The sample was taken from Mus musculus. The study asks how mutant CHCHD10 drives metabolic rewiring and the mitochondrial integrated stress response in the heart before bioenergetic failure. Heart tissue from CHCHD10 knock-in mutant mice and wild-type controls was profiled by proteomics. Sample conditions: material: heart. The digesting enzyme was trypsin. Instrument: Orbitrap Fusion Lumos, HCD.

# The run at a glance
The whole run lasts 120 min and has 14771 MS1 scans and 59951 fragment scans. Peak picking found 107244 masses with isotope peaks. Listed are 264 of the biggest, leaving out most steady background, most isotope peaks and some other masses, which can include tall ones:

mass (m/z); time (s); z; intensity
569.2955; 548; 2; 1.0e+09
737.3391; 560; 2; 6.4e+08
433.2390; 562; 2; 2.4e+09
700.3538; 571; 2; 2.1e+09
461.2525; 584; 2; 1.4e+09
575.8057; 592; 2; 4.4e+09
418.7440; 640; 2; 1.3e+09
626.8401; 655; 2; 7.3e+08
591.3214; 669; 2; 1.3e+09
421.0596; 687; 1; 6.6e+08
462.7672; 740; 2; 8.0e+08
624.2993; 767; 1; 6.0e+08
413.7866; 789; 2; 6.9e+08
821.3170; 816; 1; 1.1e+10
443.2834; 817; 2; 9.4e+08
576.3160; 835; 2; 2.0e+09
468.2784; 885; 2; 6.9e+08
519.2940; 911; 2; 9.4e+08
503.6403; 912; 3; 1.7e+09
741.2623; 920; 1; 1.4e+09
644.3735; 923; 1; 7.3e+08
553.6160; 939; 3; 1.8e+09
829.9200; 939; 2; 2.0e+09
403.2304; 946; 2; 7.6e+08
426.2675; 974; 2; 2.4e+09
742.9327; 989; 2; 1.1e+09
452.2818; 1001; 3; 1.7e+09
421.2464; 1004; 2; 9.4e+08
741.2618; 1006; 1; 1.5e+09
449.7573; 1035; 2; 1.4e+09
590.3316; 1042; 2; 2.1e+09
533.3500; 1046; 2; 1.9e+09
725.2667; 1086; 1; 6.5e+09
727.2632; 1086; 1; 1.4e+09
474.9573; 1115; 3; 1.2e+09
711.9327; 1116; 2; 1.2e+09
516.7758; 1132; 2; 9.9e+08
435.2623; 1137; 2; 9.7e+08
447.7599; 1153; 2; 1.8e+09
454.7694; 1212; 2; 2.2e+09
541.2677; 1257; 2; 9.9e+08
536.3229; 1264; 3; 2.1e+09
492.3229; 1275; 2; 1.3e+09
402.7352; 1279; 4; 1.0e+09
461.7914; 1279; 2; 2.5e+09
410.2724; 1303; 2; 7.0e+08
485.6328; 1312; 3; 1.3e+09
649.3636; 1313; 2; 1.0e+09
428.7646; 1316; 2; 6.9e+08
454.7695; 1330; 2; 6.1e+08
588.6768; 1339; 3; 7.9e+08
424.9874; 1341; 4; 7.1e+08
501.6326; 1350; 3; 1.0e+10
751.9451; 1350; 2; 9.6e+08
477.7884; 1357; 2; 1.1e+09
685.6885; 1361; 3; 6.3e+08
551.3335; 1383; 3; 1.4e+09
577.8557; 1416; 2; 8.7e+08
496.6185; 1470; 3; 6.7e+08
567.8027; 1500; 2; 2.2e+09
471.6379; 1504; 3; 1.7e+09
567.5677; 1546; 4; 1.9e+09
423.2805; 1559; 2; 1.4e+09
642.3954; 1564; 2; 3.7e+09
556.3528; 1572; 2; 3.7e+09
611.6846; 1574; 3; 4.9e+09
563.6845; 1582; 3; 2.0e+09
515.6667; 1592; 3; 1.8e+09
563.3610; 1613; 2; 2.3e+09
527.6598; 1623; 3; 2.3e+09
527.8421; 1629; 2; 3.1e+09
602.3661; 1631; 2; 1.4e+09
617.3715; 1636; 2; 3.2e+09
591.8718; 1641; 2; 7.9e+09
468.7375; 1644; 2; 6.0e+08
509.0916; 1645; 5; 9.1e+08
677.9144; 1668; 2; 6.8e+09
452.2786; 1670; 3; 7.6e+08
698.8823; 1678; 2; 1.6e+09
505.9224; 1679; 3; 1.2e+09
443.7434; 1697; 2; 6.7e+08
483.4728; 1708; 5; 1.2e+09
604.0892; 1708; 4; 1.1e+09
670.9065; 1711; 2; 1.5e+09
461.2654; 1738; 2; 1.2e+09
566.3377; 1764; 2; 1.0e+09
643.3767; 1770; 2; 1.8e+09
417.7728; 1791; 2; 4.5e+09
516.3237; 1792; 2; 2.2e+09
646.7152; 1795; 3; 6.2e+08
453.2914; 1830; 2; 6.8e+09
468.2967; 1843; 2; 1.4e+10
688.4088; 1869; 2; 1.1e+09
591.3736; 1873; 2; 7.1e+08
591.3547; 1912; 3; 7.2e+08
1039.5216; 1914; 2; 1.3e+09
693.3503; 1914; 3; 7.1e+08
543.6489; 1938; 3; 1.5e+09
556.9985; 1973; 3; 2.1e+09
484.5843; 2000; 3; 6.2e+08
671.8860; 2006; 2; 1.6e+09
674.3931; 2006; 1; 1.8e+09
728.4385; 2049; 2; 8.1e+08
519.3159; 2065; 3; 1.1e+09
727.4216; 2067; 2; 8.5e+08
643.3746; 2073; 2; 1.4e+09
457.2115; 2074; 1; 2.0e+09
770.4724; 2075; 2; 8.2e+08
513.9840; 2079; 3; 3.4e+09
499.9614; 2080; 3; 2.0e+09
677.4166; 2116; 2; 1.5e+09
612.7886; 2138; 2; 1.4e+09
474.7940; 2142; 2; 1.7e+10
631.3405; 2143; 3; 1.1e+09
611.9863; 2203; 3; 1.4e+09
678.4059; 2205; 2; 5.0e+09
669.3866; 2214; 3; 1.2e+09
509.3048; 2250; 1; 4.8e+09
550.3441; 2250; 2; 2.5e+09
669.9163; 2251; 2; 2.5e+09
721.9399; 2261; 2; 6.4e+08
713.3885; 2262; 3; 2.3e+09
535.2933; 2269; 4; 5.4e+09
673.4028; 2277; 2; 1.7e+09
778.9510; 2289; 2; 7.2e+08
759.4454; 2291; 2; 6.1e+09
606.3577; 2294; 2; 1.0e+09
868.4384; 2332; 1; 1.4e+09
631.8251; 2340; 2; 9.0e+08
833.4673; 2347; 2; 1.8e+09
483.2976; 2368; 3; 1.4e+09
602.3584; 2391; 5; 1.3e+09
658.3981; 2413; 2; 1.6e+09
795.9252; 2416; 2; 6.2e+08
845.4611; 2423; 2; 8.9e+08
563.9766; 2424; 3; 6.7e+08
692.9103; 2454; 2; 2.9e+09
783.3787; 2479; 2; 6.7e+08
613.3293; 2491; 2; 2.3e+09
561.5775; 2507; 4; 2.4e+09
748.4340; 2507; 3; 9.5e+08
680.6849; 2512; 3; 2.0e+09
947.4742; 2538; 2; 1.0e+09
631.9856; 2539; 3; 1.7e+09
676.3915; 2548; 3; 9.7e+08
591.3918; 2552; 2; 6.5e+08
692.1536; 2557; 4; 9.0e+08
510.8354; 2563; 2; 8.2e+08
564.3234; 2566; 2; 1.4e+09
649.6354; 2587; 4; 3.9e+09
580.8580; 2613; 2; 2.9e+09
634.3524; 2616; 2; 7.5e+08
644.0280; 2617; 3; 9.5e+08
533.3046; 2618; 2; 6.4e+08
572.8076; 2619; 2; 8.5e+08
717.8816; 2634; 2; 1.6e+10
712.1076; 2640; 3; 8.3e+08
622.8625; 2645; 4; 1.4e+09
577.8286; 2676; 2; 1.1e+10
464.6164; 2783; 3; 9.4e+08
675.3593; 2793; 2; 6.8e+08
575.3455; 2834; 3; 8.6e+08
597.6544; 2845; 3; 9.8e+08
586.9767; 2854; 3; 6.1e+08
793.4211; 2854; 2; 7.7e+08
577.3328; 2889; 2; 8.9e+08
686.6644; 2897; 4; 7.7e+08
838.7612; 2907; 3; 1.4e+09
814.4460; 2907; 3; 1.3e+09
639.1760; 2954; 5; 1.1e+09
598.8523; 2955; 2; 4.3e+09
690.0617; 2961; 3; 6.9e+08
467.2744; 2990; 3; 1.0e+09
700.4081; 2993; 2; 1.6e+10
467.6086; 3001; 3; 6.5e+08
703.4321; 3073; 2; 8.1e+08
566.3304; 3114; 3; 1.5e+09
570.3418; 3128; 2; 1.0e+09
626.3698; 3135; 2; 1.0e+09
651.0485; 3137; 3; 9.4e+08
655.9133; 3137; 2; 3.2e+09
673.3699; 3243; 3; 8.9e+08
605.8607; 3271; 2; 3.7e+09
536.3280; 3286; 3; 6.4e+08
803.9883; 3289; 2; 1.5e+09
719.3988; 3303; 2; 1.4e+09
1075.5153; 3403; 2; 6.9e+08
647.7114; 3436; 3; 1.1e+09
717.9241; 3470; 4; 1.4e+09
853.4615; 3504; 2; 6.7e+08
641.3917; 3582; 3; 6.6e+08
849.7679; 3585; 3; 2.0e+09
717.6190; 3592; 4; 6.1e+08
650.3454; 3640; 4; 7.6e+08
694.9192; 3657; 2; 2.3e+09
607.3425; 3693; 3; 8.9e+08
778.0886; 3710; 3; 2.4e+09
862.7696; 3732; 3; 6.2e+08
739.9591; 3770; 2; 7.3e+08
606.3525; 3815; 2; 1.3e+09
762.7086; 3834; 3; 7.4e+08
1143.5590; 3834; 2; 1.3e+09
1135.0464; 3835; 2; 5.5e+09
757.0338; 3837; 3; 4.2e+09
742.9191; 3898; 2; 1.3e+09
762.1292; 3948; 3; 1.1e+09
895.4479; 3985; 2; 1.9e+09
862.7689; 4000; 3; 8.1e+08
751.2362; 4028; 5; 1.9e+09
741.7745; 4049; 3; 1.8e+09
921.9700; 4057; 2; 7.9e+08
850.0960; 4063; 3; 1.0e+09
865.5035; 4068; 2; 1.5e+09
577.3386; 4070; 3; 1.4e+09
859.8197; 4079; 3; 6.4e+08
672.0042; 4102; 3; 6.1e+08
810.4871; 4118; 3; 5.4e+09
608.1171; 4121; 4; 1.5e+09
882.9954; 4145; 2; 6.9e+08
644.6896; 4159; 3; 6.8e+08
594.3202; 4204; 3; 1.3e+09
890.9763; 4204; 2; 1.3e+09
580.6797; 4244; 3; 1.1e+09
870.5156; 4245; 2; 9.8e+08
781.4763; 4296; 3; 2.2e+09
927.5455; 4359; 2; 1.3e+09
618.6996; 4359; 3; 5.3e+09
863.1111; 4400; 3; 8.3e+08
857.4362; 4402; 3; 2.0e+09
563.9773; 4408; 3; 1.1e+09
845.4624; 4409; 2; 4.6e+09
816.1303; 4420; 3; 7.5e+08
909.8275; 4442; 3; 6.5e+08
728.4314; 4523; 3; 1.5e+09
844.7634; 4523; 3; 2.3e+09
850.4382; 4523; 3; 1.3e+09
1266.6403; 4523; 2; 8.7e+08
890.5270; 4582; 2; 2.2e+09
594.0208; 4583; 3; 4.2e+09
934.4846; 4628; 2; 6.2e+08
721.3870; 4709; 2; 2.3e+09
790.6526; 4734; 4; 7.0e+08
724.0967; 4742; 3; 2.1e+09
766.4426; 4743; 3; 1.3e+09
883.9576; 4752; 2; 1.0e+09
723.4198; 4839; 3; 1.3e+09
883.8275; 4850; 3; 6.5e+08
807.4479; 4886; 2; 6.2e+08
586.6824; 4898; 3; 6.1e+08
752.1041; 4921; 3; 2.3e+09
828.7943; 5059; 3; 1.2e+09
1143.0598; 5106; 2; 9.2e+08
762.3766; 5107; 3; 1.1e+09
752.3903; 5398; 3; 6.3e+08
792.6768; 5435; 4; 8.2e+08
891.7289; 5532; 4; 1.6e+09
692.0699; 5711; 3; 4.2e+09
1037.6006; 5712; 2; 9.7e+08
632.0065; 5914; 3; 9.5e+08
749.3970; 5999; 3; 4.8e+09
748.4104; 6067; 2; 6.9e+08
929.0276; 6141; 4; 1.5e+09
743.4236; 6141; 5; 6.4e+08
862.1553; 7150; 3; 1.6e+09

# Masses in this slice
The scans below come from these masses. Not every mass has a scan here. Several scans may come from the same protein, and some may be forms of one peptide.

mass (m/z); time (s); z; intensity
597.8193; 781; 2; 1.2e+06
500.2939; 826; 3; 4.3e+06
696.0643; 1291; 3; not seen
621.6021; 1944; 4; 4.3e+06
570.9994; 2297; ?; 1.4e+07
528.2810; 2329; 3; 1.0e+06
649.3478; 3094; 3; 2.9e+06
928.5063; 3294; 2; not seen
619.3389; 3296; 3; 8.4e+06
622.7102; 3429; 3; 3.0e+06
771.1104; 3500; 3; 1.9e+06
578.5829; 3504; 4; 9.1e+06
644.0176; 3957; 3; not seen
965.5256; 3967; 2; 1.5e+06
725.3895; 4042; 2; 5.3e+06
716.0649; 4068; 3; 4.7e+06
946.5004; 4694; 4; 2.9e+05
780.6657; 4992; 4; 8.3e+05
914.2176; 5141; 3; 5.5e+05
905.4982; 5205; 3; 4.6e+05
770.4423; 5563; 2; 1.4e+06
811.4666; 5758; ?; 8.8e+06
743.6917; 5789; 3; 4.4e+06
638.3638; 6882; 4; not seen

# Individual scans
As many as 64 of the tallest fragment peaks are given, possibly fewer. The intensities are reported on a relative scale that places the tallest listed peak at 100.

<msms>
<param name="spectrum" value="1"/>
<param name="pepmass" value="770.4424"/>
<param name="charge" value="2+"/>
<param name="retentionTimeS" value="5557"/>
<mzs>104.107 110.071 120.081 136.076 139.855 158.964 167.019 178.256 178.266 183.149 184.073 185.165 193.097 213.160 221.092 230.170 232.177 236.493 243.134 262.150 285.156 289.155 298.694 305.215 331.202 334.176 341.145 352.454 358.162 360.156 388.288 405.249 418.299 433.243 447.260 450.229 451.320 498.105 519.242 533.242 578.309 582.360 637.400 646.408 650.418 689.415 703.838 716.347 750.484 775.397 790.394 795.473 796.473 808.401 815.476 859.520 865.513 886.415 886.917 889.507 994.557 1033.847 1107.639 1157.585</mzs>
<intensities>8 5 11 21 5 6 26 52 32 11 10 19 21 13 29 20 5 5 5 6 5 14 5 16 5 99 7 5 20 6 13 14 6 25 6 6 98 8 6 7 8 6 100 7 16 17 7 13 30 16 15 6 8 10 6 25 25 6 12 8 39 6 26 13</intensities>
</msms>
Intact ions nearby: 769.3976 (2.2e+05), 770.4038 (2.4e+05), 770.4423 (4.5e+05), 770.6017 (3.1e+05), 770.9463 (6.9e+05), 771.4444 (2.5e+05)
Marked peaks: 136.076 = immonium Y | 185.165 = IV-CO internal | 193.097 = a2 | 213.160 = IV internal | 221.092 = b2 | 243.134 = IE internal | 305.215 = tag ion | 334.176 = b3 | 358.162 = IED internal | 405.249 = a4 | 433.243 = b4 | 451.320 = y1 | 637.400 = y2 | 750.484 = y3 | 790.394 = b7 | 865.513 = y4 | 994.557 = y5 | 1107.639 = y6
ID: GYIVIEDLWK(tmtpro) - 0.99

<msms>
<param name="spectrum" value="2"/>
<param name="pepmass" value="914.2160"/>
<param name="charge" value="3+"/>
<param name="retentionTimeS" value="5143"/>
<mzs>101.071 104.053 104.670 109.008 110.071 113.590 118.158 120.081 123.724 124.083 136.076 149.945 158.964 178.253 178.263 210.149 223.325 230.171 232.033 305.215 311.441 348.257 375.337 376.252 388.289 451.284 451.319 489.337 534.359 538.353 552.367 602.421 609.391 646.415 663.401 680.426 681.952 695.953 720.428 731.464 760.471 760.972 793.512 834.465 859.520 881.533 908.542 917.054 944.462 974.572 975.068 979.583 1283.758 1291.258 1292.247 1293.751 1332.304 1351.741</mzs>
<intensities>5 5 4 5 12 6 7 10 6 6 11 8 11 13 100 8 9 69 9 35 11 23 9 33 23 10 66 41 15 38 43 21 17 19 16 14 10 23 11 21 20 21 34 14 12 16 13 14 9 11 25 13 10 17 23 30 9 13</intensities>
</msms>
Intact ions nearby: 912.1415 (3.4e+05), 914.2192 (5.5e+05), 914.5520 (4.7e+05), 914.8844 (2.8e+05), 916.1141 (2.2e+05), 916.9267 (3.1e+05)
Marked peaks: 101.071 = immonium Q | 305.215 = tag ion | 348.257 = a1 | 376.252 = b1 | 451.319 = y1 | 489.337 = b2 | 534.359 = y2-H2O | 552.367 = y2 | 602.421 = b3 | 646.415 = b6^2 | 663.401 = y3-NH3 | 680.426 = y3 | 695.953 = b7^2 | 731.464 = b4 | 760.471 = b8^2 | 760.972 = b8^2 M+1 | 793.512 = y4 | 859.520 = b5 | 881.533 = b10^2 | 908.542 = y5 | 917.054 = b11^2 | 974.572 = b12^2 | 975.068 = b12^2 M+1 | 979.583 = y6
ID: (tmtpro)-ALIEQK(tmtpro)VELEADLQTK(tmtpro) - 0.99

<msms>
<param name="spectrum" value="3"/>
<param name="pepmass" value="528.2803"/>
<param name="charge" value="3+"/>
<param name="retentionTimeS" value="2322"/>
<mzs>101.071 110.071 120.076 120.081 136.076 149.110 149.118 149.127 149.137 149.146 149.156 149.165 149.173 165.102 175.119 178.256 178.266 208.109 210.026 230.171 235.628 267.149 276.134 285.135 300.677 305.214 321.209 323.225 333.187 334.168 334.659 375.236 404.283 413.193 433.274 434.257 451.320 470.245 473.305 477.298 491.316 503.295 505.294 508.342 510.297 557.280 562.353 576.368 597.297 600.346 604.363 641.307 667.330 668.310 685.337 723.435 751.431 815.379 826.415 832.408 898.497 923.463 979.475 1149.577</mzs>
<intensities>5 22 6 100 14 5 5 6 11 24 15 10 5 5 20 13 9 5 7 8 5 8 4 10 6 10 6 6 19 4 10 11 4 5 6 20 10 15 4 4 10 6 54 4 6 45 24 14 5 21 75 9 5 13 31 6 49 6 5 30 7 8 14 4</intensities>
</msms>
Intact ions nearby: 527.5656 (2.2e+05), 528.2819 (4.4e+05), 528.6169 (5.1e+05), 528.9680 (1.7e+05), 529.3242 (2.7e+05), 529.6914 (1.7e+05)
Marked peaks: 101.071 = immonium Q | 110.071 = immonium H | 120.081 = immonium F | 175.119 = y1 | 235.628 = y4^2 | 276.134 = FQ internal | 305.214 = tag ion | 333.187 = y3 | 334.168 = y6-H2O^2 | 334.659 = y6-NH3^2 | 434.257 = b1 | 470.245 = y4 | 477.298 = a2 | 505.294 = b2 | 557.280 = y5 | 576.368 = a3 | 604.363 = b3 | 667.330 = y6-H2O | 668.310 = y6-NH3 | 685.337 = y6 | 723.435 = a4 | 751.431 = b4 | 815.379 = y7-NH3 | 832.408 = y7 | 898.497 = b5 | 979.475 = y8 | 1149.577 = y10
ID: (tmtpro)-EAVFFQSHSAR - 0.99

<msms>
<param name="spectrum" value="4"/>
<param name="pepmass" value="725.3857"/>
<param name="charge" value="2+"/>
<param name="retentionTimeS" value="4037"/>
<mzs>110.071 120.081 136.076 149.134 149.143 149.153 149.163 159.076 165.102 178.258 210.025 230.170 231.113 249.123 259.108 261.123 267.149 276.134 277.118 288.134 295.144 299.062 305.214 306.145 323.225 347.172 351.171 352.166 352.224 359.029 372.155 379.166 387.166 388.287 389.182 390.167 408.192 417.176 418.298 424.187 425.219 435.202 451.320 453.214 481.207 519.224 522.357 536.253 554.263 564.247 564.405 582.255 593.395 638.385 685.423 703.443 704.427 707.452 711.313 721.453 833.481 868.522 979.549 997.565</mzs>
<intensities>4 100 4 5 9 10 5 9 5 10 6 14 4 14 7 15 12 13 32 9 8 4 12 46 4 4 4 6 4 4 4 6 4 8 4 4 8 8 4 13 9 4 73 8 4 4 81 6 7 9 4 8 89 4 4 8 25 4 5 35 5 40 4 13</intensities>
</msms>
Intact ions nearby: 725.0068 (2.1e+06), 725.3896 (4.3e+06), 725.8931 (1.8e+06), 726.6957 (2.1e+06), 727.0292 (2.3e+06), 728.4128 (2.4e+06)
Marked peaks: 120.081 = immonium F | 159.076 = b2 | 249.123 = FE-CO internal | 259.108 = FE-H2O internal | 267.149 = FF-CO internal | 276.134 = FQ internal | 277.118 = FE internal | 288.134 = b3-H2O | 295.144 = FF internal | 305.214 = tag ion | 306.145 = b3 | 347.172 = FQA internal | 352.166 = GFF internal | 424.187 = FFE internal | 425.219 = a4 | 435.202 = b4-H2O | 451.320 = y1 | 453.214 = b4 | 481.207 = GFFE internal | 522.357 = y2 | 554.263 = a5 | 564.247 = b5-H2O | 582.255 = b5 | 593.395 = y3 | 703.443 = y4-H2O | 704.427 = y4-NH3 | 711.313 = b6-H2O | 721.453 = y4 | 868.522 = y5 | 979.549 = y6-H2O | 997.565 = y6
ID: TGFFEFQAAK(tmtpro) - 0.99

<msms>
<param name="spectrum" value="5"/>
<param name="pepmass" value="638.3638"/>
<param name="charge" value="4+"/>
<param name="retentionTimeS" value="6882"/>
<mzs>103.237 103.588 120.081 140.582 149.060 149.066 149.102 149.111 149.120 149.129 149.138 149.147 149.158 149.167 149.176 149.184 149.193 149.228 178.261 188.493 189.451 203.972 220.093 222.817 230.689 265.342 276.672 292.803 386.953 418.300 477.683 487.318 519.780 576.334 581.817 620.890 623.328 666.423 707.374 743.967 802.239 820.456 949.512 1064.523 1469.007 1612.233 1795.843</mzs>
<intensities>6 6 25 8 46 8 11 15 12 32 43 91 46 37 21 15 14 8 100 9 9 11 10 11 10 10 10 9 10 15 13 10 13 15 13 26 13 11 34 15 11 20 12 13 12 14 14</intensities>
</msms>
Marked peaks: 120.081 = immonium F | 418.300 = b1 | 620.890 = y5^2 | 707.374 = b3 | 743.967 = y7^2 | 820.456 = b4 | 949.512 = b5 | 1064.523 = b6
ID: (tmtpro)-LC(cam)ELEDFVEDLK(tmtpro)K(tmtpro) - 0.99

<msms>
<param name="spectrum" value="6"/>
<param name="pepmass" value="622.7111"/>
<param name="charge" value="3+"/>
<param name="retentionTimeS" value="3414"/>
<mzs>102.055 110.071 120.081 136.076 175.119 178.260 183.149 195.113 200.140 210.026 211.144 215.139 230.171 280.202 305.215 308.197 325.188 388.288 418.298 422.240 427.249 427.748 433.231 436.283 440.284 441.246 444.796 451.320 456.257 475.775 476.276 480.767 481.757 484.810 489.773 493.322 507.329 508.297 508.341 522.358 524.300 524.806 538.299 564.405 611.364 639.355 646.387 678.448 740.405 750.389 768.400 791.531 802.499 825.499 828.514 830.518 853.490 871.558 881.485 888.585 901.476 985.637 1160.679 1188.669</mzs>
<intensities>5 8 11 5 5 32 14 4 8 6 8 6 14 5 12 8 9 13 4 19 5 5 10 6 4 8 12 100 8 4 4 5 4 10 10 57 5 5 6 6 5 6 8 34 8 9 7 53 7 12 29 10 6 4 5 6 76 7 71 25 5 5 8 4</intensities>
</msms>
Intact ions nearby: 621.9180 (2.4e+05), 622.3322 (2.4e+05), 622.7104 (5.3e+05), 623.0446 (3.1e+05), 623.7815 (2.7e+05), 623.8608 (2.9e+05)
Marked peaks: 102.055 = immonium E | 183.149 = LP-CO internal | 195.113 = PP internal | 211.144 = LP internal | 215.139 = a2 | 305.215 = tag ion | 308.197 = LPP internal | 325.188 = PLN internal | 422.240 = PPLN internal | 436.283 = y5-NH3^2 | 441.246 = b9^2 | 444.796 = y5^2 | 451.320 = y1 | 456.257 = b4 | 480.767 = b10-H2O^2 | 484.810 = y6-NH3^2 | 489.773 = b10^2 | 493.322 = y6^2 | 538.299 = b11^2 | 564.405 = y2 | 678.448 = y3 | 740.405 = a8 | 750.389 = b8-H2O | 768.400 = b8 | 791.531 = y4 | 853.490 = a9 | 871.558 = y5-NH3 | 881.485 = b9 | 888.585 = y5 | 985.637 = y6 | 1160.679 = a12 | 1188.669 = b12
ID: IEGRPGASLPPLNLK(tmtpro) - 0.99

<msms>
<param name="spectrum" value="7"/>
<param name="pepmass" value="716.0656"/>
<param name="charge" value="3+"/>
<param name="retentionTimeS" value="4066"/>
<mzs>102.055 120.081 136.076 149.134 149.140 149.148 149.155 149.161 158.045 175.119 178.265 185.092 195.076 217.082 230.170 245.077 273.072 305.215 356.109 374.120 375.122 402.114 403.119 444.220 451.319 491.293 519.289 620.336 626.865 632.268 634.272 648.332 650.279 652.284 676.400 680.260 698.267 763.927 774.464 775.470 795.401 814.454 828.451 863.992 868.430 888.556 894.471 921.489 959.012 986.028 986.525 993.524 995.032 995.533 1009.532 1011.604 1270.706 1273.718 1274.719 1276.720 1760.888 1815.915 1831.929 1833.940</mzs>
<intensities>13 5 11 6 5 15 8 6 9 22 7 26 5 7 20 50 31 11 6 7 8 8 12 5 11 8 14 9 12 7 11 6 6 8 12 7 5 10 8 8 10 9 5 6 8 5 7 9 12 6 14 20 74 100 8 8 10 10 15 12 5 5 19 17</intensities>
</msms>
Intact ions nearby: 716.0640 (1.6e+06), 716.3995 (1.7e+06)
Marked peaks: 102.055 = immonium E | 120.081 = immonium F | 175.119 = y1 | 305.215 = tag ion | 491.293 = b1 | 519.289 = y5 | 620.336 = b2 | 626.865 = b5^2 | 648.332 = y6 | 676.400 = b6^2 | 763.927 = y11^2 | 795.401 = y7 | 814.454 = b8^2 | 828.451 = y12^2 | 863.992 = b9^2 | 894.471 = y8
ID: (tmtpro)-WEAEK(tmtpro)VFEVSASR - 0.99

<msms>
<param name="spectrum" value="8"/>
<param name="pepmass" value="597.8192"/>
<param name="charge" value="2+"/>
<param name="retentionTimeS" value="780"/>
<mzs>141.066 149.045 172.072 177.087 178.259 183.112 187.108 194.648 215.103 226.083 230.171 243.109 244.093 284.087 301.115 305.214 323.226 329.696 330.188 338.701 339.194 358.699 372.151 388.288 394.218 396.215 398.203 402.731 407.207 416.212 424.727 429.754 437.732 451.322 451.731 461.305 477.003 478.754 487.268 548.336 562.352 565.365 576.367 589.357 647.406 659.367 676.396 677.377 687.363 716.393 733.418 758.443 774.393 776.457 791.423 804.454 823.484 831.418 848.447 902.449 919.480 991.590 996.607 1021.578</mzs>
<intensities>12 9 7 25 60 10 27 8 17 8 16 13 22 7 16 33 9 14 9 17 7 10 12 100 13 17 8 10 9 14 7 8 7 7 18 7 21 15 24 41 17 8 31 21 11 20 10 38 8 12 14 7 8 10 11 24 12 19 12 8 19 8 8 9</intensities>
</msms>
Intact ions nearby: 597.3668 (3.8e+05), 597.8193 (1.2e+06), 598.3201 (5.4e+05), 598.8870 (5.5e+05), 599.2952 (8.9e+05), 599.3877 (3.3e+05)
Marked peaks: 177.087 = y2 | 226.083 = b3-NH3 | 243.109 = b3 | 305.214 = tag ion | 372.151 = b4 | 394.218 = b5-NH3^2 | 402.731 = b5^2 | 451.731 = b6-NH3^2 | 776.457 = a5 | 804.454 = b5 | 823.484 = y5 | 902.449 = b6-NH3 | 919.480 = b6
ID: AGNEK(tmtpro)DVSA - 0.98

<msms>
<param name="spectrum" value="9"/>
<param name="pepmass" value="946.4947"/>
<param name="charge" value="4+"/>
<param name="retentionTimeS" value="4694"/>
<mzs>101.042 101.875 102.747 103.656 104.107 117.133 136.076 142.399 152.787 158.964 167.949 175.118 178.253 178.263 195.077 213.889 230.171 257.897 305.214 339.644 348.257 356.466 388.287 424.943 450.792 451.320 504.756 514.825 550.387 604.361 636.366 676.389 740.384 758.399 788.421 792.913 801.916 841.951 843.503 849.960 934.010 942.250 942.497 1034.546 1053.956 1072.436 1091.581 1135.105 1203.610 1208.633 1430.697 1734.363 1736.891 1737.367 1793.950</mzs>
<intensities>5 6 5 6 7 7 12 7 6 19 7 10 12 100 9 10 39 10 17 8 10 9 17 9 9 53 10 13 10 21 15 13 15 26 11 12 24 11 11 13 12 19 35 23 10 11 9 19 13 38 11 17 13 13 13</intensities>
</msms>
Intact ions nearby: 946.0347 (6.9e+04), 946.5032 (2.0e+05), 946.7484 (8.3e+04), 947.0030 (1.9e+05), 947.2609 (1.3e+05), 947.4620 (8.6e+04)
Marked peaks: 136.076 = immonium Y | 305.214 = tag ion | 450.792 = b2^2 | 451.320 = y1 | 514.825 = b3^2 | 604.361 = y7^2 | 636.366 = b5^2 | 758.399 = b7^2 | 792.913 = b8-H2O^2 | 801.916 = b8^2 | 841.951 = y11^2 | 934.010 = y13^2 | 942.250 = precursor-NH3^4 | 942.497 = precursor-NH3^4 M+1 | 1034.546 = y16^2 | 1736.891 = y12-NH3
ID: (tmtpro)-K(tmtpro)YQNEEDSLGGSLATVC(cam)DINREMLK(tmtpro) - 0.90

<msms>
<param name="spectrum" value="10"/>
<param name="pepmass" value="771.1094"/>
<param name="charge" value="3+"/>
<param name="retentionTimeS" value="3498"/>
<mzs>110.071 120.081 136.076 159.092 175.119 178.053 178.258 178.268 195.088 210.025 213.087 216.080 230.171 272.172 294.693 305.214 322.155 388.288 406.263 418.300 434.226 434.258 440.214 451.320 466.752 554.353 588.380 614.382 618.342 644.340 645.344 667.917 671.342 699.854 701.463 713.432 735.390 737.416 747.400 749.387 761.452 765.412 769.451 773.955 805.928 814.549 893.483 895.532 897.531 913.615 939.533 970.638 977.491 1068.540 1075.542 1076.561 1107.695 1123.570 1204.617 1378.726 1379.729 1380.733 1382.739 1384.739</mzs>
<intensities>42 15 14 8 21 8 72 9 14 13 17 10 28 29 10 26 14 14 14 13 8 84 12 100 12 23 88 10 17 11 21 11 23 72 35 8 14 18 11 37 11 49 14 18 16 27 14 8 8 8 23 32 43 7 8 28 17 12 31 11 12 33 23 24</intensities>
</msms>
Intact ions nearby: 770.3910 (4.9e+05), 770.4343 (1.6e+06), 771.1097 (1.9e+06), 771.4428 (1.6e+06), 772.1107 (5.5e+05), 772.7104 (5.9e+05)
Marked peaks: 110.071 = immonium H | 120.081 = immonium F | 195.088 = HG internal | 213.087 = PD internal | 294.693 = y2^2 | 305.214 = tag ion | 406.263 = a1 | 434.258 = b1 | 440.214 = PDVQ internal | 451.320 = y1 | 554.353 = y7^2 | 588.380 = y2 | 618.342 = b3 | 667.917 = y9^2 | 671.342 = b9^2 | 699.854 = b10^2 | 701.463 = y3 | 737.416 = a4 | 747.400 = b4-H2O | 749.387 = b11^2 | 765.412 = b4 | 773.955 = y11^2 | 805.928 = b12^2 | 814.549 = y4 | 913.615 = y5 | 939.533 = y14^2 | 970.638 = y6 | 977.491 = b6 | 1076.561 = b7 | 1107.695 = y7 | 1204.617 = b8
ID: (tmtpro)-EPSFPDVQHGVLIHK(tmtpro) - 0.99

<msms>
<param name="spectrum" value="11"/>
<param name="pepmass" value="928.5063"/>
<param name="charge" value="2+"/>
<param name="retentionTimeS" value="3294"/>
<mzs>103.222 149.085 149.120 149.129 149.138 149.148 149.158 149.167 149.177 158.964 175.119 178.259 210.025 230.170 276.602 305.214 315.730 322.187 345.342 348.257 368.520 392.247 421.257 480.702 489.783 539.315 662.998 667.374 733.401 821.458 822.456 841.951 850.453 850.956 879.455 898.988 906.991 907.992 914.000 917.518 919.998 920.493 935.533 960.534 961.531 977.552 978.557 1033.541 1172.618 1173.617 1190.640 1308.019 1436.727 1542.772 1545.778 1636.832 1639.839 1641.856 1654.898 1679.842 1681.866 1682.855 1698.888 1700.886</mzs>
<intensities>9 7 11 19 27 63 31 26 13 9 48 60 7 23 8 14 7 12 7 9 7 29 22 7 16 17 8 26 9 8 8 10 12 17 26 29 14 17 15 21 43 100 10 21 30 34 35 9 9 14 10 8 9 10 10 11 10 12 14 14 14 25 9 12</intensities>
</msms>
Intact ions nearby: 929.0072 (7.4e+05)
Marked peaks: 175.119 = y1 | 305.214 = tag ion | 322.187 = y2 | 392.247 = b1 | 421.257 = y3 | 539.315 = b2 | 667.374 = b3 | 879.455 = b5 | 919.998 = precursor-NH3^2 | 960.534 = y8-NH3 | 977.552 = y8 | 978.557 = y8 M+1
ID: (tmtpro)-SFQPDTGRIEVFR - 0.99

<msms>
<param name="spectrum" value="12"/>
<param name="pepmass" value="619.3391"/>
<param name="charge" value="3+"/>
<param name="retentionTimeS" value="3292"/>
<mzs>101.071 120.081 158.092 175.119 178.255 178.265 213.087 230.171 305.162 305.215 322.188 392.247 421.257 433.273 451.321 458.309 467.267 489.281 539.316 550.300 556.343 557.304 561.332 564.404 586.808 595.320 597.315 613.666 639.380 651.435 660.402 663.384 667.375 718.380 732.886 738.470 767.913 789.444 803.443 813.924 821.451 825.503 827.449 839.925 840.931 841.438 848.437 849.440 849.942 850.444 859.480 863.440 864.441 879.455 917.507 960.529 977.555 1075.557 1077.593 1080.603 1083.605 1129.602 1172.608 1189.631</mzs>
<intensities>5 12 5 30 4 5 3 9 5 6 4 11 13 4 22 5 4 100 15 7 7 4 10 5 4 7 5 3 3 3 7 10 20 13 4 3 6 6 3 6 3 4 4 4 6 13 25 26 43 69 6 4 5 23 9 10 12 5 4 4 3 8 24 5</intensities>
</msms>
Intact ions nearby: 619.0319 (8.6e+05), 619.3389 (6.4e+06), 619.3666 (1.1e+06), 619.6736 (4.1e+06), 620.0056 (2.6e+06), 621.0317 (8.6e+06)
Same neutral mass as scan 11, in a different charge state and at about the same time. Recurring here: that scan's b1, b2, b3, b5, y1, y2, y3 and y8.
Marked peaks: 101.071 = immonium Q | 120.081 = immonium F | 158.092 = y1-NH3 | 175.119 = y1 | 213.087 = PD internal | 305.162 = y2-NH3 | 305.215 = tag ion | 322.188 = y2 | 392.247 = b1 | 421.257 = y3 | 489.281 = y8^2 | 539.316 = b2 | 550.300 = y4 | 586.808 = y10-NH3^2 | 595.320 = y10^2 | 597.315 = b8^2 | 613.666 = precursor-NH3^3 | 639.380 = a3 | 663.384 = y5 | 667.375 = b3 | 718.380 = b10^2 | 732.886 = y12^2 | 767.913 = b11^2 | 859.480 = y7-NH3 | 879.455 = b5 | 960.529 = y8-NH3 | 977.555 = y8 | 1075.557 = y9-NH3 | 1172.608 = y10-NH3 | 1189.631 = y10
ID: (tmtpro)-SFQPDTGRIEVFR - 0.99

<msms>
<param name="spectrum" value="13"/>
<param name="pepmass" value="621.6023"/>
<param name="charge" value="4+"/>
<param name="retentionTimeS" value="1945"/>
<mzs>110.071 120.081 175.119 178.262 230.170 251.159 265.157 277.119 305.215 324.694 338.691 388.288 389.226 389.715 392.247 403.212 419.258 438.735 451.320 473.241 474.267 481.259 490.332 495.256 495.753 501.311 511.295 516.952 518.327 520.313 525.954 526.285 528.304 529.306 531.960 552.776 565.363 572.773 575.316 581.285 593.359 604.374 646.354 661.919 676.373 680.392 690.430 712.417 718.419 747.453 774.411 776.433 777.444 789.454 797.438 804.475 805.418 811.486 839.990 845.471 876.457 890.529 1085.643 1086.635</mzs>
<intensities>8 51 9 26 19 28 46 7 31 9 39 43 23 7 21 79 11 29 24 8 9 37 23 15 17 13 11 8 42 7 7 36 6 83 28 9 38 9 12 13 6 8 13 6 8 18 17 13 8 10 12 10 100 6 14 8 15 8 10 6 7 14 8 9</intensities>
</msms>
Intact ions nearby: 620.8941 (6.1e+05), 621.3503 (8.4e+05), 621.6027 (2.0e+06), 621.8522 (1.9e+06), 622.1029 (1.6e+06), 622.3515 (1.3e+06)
Marked peaks: 110.071 = immonium H | 120.081 = immonium F | 265.157 = b2^2 | 277.119 = FE internal | 305.215 = tag ion | 338.691 = b3^2 | 389.226 = y4^2 | 392.247 = b1 | 403.212 = b4^2 | 438.735 = b5^2 | 451.320 = y1 | 490.332 = GK(tmtpro) internal | 495.753 = b6^2 | 501.311 = a2 | 511.295 = b2-H2O | 529.306 = b2 | 531.960 = b9^3 | 552.776 = b7^2 | 565.363 = y2 | 572.773 = b8-NH3^2 | 581.285 = b8^2 | 604.374 = NGK(tmtpro) internal | 661.919 = y6^2 | 676.373 = b3 | 680.392 = y3 | 690.430 = y7^2 | 718.419 = NNGK(tmtpro) internal | 747.453 = y8^2 | 777.444 = y4 | 797.438 = b9^2 | 804.475 = y9^2 | 805.418 = b4 | 839.990 = y10^2 | 845.471 = b10-NH3^2 | 876.457 = b5 | 890.529 = y5
ID: (tmtpro)-SHFEANNGK(tmtpro)LPDNK(tmtpro) - 0.99

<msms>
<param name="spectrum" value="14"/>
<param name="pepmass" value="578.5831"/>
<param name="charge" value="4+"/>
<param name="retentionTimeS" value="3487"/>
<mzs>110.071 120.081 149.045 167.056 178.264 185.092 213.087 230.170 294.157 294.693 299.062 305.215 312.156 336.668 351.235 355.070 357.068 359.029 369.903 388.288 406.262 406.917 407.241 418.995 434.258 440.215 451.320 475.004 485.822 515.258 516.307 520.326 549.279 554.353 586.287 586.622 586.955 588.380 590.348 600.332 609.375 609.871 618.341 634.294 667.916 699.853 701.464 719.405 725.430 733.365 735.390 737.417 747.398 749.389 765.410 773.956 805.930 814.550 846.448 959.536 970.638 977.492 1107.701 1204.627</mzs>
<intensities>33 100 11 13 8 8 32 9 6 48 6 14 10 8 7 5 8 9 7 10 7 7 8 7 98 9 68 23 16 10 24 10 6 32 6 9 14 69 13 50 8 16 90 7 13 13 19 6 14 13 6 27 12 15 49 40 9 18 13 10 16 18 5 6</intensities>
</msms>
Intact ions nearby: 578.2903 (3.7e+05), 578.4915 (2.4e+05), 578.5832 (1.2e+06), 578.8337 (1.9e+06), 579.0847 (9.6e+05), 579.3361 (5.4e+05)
Same neutral mass as scan 10, in a different charge state and at about the same time. The peaks in common include that scan's y2^2, y3, y4, y6, y7, y7^2, y9^2 and y11^2.
Marked peaks: 110.071 = immonium H | 120.081 = immonium F | 185.092 = PS internal | 213.087 = PD internal | 294.157 = HGV internal | 294.693 = y2^2 | 305.215 = tag ion | 312.156 = PDV internal | 351.235 = y3^2 | 369.903 = y7^3 | 406.262 = a1 | 407.241 = HGVL internal | 434.258 = b1 | 440.215 = PDVQ internal | 451.320 = y1 | 485.822 = y6^2 | 516.307 = y11^3 | 554.353 = y7^2 | 588.380 = y2 | 590.348 = a3 | 600.332 = b3-H2O | 609.871 = y8-NH3^2 | 618.341 = b3 | 634.294 = PDVQHG internal | 667.916 = y9^2 | 699.853 = b10^2 | 701.464 = y3 | 725.430 = y10^2 | 737.417 = a4 | 747.398 = b4-H2O | 749.389 = b11^2 | 765.410 = b4 | 773.956 = y11^2 | 805.930 = b12^2 | 814.550 = y4 | 970.638 = y6 | 977.492 = b6 | 1107.701 = y7 | 1204.627 = b8
ID: (tmtpro)-EPSFPDVQHGVLIHK(tmtpro) - 0.99

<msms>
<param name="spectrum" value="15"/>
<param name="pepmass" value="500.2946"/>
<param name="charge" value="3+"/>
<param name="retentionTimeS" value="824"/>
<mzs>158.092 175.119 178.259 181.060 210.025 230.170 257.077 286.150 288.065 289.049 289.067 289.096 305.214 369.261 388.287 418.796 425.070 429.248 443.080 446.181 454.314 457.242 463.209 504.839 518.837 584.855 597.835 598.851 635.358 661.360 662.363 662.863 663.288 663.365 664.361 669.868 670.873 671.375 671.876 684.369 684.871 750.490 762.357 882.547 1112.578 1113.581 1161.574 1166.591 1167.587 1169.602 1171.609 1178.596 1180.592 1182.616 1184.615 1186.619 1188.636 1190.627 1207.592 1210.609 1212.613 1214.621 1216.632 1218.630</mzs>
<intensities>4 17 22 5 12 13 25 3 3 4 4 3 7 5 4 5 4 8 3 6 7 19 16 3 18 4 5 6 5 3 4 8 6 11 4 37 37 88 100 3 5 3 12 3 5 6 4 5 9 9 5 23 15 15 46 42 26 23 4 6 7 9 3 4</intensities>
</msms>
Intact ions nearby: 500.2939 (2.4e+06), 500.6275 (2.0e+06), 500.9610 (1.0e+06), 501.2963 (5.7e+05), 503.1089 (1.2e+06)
Marked peaks: 158.092 = y1-NH3 | 175.119 = y1 | 286.150 = y2-NH3 | 305.214 = tag ion | 369.261 = b1^2 | 418.796 = b2^2 | 446.181 = y3-NH3 | 454.314 = b3^2 | 463.209 = y3 | 518.837 = b4^2 | 598.851 = b5^2 | 663.288 = y5 | 762.357 = y6
ID: (tmtpro)-K(tmtpro)VAEC(cam)QR - 0.90

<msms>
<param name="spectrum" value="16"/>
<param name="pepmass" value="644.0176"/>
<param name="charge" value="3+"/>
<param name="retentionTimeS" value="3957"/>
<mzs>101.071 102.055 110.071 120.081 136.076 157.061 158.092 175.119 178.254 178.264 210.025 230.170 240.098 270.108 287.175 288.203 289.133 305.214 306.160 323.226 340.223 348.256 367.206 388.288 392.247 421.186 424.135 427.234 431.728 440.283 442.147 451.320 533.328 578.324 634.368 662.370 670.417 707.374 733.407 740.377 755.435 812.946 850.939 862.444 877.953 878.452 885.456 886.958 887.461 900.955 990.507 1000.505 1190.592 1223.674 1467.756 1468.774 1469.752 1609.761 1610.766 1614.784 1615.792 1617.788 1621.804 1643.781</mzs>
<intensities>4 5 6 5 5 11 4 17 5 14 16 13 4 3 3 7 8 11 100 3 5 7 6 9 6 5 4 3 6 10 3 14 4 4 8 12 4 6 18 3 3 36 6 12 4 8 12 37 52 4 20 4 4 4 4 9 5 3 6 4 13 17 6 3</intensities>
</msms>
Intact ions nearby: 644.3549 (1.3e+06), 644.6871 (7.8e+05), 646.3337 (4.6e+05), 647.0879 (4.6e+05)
Marked peaks: 101.071 = immonium Q | 102.055 = immonium E | 158.092 = y1-NH3 | 175.119 = y1 | 289.133 = y2-NH3 | 305.214 = tag ion | 306.160 = y2 | 392.247 = b1 | 421.186 = y3 | 578.324 = b2 | 634.368 = b5^2 | 707.374 = b3 | 755.435 = b7^2 | 812.946 = b8^2 | 1223.674 = y7
ID: (tmtpro)-SWEQK(tmtpro)LEDMR - 0.99

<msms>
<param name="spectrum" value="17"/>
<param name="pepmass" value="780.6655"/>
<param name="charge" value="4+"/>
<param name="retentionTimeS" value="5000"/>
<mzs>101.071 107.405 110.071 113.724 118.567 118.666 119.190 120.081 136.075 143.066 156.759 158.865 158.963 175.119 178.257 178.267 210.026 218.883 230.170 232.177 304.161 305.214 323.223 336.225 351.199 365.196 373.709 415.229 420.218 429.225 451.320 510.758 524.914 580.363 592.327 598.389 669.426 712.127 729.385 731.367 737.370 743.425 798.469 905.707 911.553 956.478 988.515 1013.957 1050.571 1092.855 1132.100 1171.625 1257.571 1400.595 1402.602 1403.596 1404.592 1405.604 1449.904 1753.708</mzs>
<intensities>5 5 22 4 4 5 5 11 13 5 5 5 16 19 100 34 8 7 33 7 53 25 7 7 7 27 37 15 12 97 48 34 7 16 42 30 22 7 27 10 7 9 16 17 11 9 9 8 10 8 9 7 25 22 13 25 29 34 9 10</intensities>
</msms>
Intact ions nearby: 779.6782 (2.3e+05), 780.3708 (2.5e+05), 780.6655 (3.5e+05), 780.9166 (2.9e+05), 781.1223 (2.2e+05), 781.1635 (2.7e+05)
Marked peaks: 101.071 = immonium Q | 110.071 = immonium H | 120.081 = immonium F | 136.075 = immonium Y | 305.214 = tag ion | 365.196 = b4^2 | 420.218 = b5-H2O^2 | 429.225 = b5^2 | 451.320 = y1 | 510.758 = b6^2 | 592.327 = b3 | 598.389 = y2 | 669.426 = y3 | 729.385 = b4 | 798.469 = y4 | 911.553 = y5 | 1050.571 = y12^2 | 1132.100 = y13^2
ID: (tmtpro)-TADHQYMEGFK(tmtpro)YELEAFK(tmtpro) - 0.99

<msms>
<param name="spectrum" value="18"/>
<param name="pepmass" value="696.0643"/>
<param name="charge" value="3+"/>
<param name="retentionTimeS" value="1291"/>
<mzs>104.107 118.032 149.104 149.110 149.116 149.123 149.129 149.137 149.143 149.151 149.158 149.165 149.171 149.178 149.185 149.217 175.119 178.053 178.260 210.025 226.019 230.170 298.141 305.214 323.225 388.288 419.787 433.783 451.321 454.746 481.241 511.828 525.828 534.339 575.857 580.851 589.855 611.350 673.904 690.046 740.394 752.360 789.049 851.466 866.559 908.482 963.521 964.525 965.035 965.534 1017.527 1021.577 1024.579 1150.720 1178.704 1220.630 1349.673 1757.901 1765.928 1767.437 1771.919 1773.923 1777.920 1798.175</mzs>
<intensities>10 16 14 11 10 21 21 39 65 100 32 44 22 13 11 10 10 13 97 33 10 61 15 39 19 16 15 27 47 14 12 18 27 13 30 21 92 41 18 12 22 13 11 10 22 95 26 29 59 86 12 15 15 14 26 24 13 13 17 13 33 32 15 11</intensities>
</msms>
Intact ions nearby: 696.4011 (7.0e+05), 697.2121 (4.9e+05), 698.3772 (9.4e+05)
Marked peaks: 298.141 = PAE internal | 305.214 = tag ion | 433.783 = b2^2 | 451.321 = y1 | 454.746 = y5^2 | 481.241 = PSQPA internal | 525.828 = b4^2 | 580.851 = b5-H2O^2 | 589.855 = b5^2 | 611.350 = y2 | 673.904 = b7^2 | 740.394 = y3 | 866.559 = b2 | 908.482 = y5 | 1178.704 = b5 | 1220.630 = y8 | 1349.673 = y9
ID: (tmtpro)-K(tmtpro)EPSQPAEC(cam)K(tmtpro) - 0.99

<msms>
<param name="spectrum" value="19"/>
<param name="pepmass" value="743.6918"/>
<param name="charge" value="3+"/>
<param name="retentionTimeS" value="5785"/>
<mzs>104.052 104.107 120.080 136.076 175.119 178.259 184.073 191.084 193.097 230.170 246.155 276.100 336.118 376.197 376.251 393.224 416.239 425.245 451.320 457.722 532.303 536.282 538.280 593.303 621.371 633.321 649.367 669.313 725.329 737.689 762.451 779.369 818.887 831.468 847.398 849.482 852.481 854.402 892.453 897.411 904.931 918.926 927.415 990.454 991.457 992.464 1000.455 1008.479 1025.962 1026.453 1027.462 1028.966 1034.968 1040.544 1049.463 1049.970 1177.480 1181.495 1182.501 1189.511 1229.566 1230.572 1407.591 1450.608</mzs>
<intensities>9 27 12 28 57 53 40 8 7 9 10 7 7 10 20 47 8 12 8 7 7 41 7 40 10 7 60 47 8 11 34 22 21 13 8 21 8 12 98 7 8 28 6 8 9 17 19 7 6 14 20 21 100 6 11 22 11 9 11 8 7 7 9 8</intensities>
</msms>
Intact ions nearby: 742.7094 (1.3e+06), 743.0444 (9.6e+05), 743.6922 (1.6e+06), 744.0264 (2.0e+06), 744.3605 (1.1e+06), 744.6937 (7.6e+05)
Marked peaks: no assignments
ID: no peptide assigned

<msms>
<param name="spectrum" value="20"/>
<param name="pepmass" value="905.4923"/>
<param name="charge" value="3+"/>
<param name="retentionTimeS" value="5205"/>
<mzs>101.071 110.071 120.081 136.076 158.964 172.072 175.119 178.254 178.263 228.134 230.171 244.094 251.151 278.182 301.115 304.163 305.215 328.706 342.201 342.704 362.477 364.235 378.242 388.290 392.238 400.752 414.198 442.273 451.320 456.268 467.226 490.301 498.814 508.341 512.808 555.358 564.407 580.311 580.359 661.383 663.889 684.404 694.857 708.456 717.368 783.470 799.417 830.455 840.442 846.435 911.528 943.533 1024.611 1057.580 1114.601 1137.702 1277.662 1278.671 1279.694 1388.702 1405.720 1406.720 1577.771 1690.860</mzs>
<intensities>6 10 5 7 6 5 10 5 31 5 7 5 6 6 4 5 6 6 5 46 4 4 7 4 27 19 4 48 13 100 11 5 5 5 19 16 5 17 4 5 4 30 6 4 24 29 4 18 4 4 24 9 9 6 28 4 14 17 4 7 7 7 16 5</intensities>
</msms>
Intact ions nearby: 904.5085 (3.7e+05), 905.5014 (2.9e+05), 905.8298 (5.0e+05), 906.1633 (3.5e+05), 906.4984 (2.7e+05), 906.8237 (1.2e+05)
Marked peaks: 101.071 = immonium Q | 110.071 = immonium H | 136.076 = immonium Y | 172.072 = GN internal | 175.119 = y1 | 228.134 = VQ internal | 244.094 = DQ internal | 251.151 = LH internal | 278.182 = b2^2 | 301.115 = GDQ internal | 304.163 = y2 | 305.215 = tag ion | 342.201 = IEV internal | 342.704 = b3^2 | 364.235 = ILH internal | 392.238 = b4^2 | 414.198 = LGDQ internal | 442.273 = b1 | 456.268 = b5^2 | 467.226 = y3 | 512.808 = b6^2 | 555.358 = b2 | 580.311 = y4 | 684.404 = b3 | 694.857 = y11-NH3^2 | 717.368 = y5 | 783.470 = b4 | 830.455 = y6 | 911.528 = b5 | 943.533 = y7 | 1024.611 = b6 | 1057.580 = y8 | 1114.601 = y9 | 1137.702 = b7 | 1277.662 = y10 | 1278.671 = y10 M+1 | 1388.702 = y11-NH3 | 1405.720 = y11 | 1406.720 = y11 M+1 | 1577.771 = y13 | 1690.860 = y14
ID: (tmtpro)-HIEVQILGDQYGNILHLYER - 0.99

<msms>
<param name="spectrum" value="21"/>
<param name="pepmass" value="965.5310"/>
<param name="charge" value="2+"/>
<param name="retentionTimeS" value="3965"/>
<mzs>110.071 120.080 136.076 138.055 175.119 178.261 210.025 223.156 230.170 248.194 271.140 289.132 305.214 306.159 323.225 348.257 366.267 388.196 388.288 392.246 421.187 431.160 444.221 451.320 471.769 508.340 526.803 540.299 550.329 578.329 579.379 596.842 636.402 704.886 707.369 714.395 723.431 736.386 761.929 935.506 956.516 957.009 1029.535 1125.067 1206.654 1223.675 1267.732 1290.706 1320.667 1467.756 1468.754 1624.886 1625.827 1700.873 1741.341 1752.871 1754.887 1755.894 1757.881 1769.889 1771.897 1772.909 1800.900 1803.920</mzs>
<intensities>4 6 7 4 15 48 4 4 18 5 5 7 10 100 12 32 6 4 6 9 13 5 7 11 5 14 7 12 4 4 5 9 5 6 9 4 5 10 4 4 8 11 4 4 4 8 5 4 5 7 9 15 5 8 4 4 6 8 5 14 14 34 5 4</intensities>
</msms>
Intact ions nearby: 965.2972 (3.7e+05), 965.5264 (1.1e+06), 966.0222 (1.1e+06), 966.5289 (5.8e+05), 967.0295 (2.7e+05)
Same neutral mass as scan 16, in a different charge state and at about the same time. Shared peaks include that scan's b1, b2, b3, y1, y2, y3 and y7.
Marked peaks: 175.119 = y1 | 289.132 = y2-NH3 | 305.214 = tag ion | 306.159 = y2 | 392.246 = b1 | 421.187 = y3 | 550.329 = a2 | 578.329 = b2 | 707.369 = b3 | 956.516 = precursor-H2O^2 | 957.009 = precursor-NH3^2 | 1206.654 = y7-NH3 | 1223.675 = y7 | 1267.732 = b5 | 1624.886 = b8
ID: (tmtpro)-SWEQK(tmtpro)LEDMR - 0.90

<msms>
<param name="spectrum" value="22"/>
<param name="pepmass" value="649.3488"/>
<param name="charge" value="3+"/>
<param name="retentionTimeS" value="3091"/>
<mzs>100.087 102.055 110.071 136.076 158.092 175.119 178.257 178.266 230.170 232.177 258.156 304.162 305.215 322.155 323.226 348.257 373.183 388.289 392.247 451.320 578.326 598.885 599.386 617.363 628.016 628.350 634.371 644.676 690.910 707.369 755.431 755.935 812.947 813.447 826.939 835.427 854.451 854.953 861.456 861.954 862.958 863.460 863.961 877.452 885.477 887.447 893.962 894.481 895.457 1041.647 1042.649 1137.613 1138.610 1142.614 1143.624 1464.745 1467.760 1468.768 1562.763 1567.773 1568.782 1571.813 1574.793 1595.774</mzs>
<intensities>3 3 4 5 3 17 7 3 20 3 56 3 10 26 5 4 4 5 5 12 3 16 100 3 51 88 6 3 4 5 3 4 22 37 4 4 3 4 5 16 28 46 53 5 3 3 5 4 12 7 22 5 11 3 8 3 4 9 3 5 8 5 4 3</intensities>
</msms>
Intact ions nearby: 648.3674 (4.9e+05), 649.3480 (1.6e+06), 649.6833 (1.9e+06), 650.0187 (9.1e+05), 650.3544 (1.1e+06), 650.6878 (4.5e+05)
Compared with scan 21, the neutral mass is about 15.98 Da heavier. The peaks in common include that scan's b1, b2, b3 and y1.
Marked peaks: 102.055 = immonium E | 158.092 = y1-NH3 | 175.119 = y1 | 258.156 = y2-CH4SO | 305.215 = tag ion | 322.155 = y2 | 373.183 = y3-CH4SO | 392.247 = b1 | 578.326 = b2 | 628.016 = precursor-CH4SO^3 | 628.350 = precursor-CH4SO^3 M+1 | 634.371 = b5^2 | 690.910 = b6^2 | 707.369 = b3 | 755.431 = b7^2 | 755.935 = b7^2 M+1 | 812.947 = b8^2 | 813.447 = b8^2 M+1 | 835.427 = b4 | 877.452 = b9-H2O^2
ID: (tmtpro)-SWEQK(tmtpro)LEDM(ox)R - 0.90

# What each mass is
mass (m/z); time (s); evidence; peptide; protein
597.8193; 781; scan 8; AGNEK(tmtpro)DVSA; Cdc37
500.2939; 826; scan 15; (tmtpro)-K(tmtpro)VAEC(cam)QR; Cdc37
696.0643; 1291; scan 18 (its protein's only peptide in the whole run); (tmtpro)-K(tmtpro)EPSQPAEC(cam)K(tmtpro); Nap1l4 (rests on one peptide)
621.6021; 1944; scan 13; (tmtpro)-SHFEANNGK(tmtpro)LPDNK(tmtpro); Lars1
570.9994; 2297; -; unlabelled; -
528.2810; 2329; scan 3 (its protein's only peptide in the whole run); (tmtpro)-EAVFFQSHSAR; Polr2i (rests on one peptide)
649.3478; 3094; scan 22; (tmtpro)-SWEQK(tmtpro)LEDM(ox)R; Cdc37
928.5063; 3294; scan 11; (tmtpro)-SFQPDTGRIEVFR; Pc
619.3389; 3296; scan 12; (tmtpro)-SFQPDTGRIEVFR; Pc
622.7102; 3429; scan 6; IEGRPGASLPPLNLK(tmtpro); Pc
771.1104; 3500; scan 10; (tmtpro)-EPSFPDVQHGVLIHK(tmtpro); Htra2
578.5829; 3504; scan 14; (tmtpro)-EPSFPDVQHGVLIHK(tmtpro); Htra2
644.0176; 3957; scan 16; (tmtpro)-SWEQK(tmtpro)LEDMR; Cdc37
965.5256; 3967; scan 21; (tmtpro)-SWEQK(tmtpro)LEDMR; Cdc37
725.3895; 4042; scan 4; TGFFEFQAAK(tmtpro); Lars1
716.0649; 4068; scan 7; (tmtpro)-WEAEK(tmtpro)VFEVSASR; Lars1
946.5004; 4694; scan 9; (tmtpro)-K(tmtpro)YQNEEDSLGGSLATVC(cam)DINREMLK(tmtpro); Coq5
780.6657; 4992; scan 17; (tmtpro)-TADHQYMEGFK(tmtpro)YELEAFK(tmtpro); Cdc37
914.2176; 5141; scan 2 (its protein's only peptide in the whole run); (tmtpro)-ALIEQK(tmtpro)VELEADLQTK(tmtpro); Rilpl1 (rests on one peptide)
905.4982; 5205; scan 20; (tmtpro)-HIEVQILGDQYGNILHLYER; Pc
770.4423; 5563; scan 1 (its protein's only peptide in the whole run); GYIVIEDLWK(tmtpro); Apoo (rests on one peptide)
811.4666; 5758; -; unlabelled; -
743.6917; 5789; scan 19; unlabelled; -
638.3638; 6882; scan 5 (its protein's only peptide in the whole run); (tmtpro)-LC(cam)ELEDFVEDLK(tmtpro)K(tmtpro); Skt (rests on one peptide)

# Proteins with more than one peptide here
- Scans 4, 7 and 13: 3 peptides of Leucine--tRNA ligase, cytoplasmic (Lars1, Q8BMJ2). These scans cover residues 24-36, 825-834 and 959-972 of its 1178 residues.
- Scans 6, 11, 12 and 20: 3 peptides of Pyruvate carboxylase, mitochondrial (Pc, Q05920). These scans cover residues 244-263, 386-398 and 974-988 of its 1178 residues.
- Scans 8, 15, 16, 17, 21 and 22: 4 peptides of Hsp90 co-chaperone Cdc37 (Cdc37, Q61081). These scans cover residues 60-66, 98-107, 244-261 and 371-379 of its 379 residues.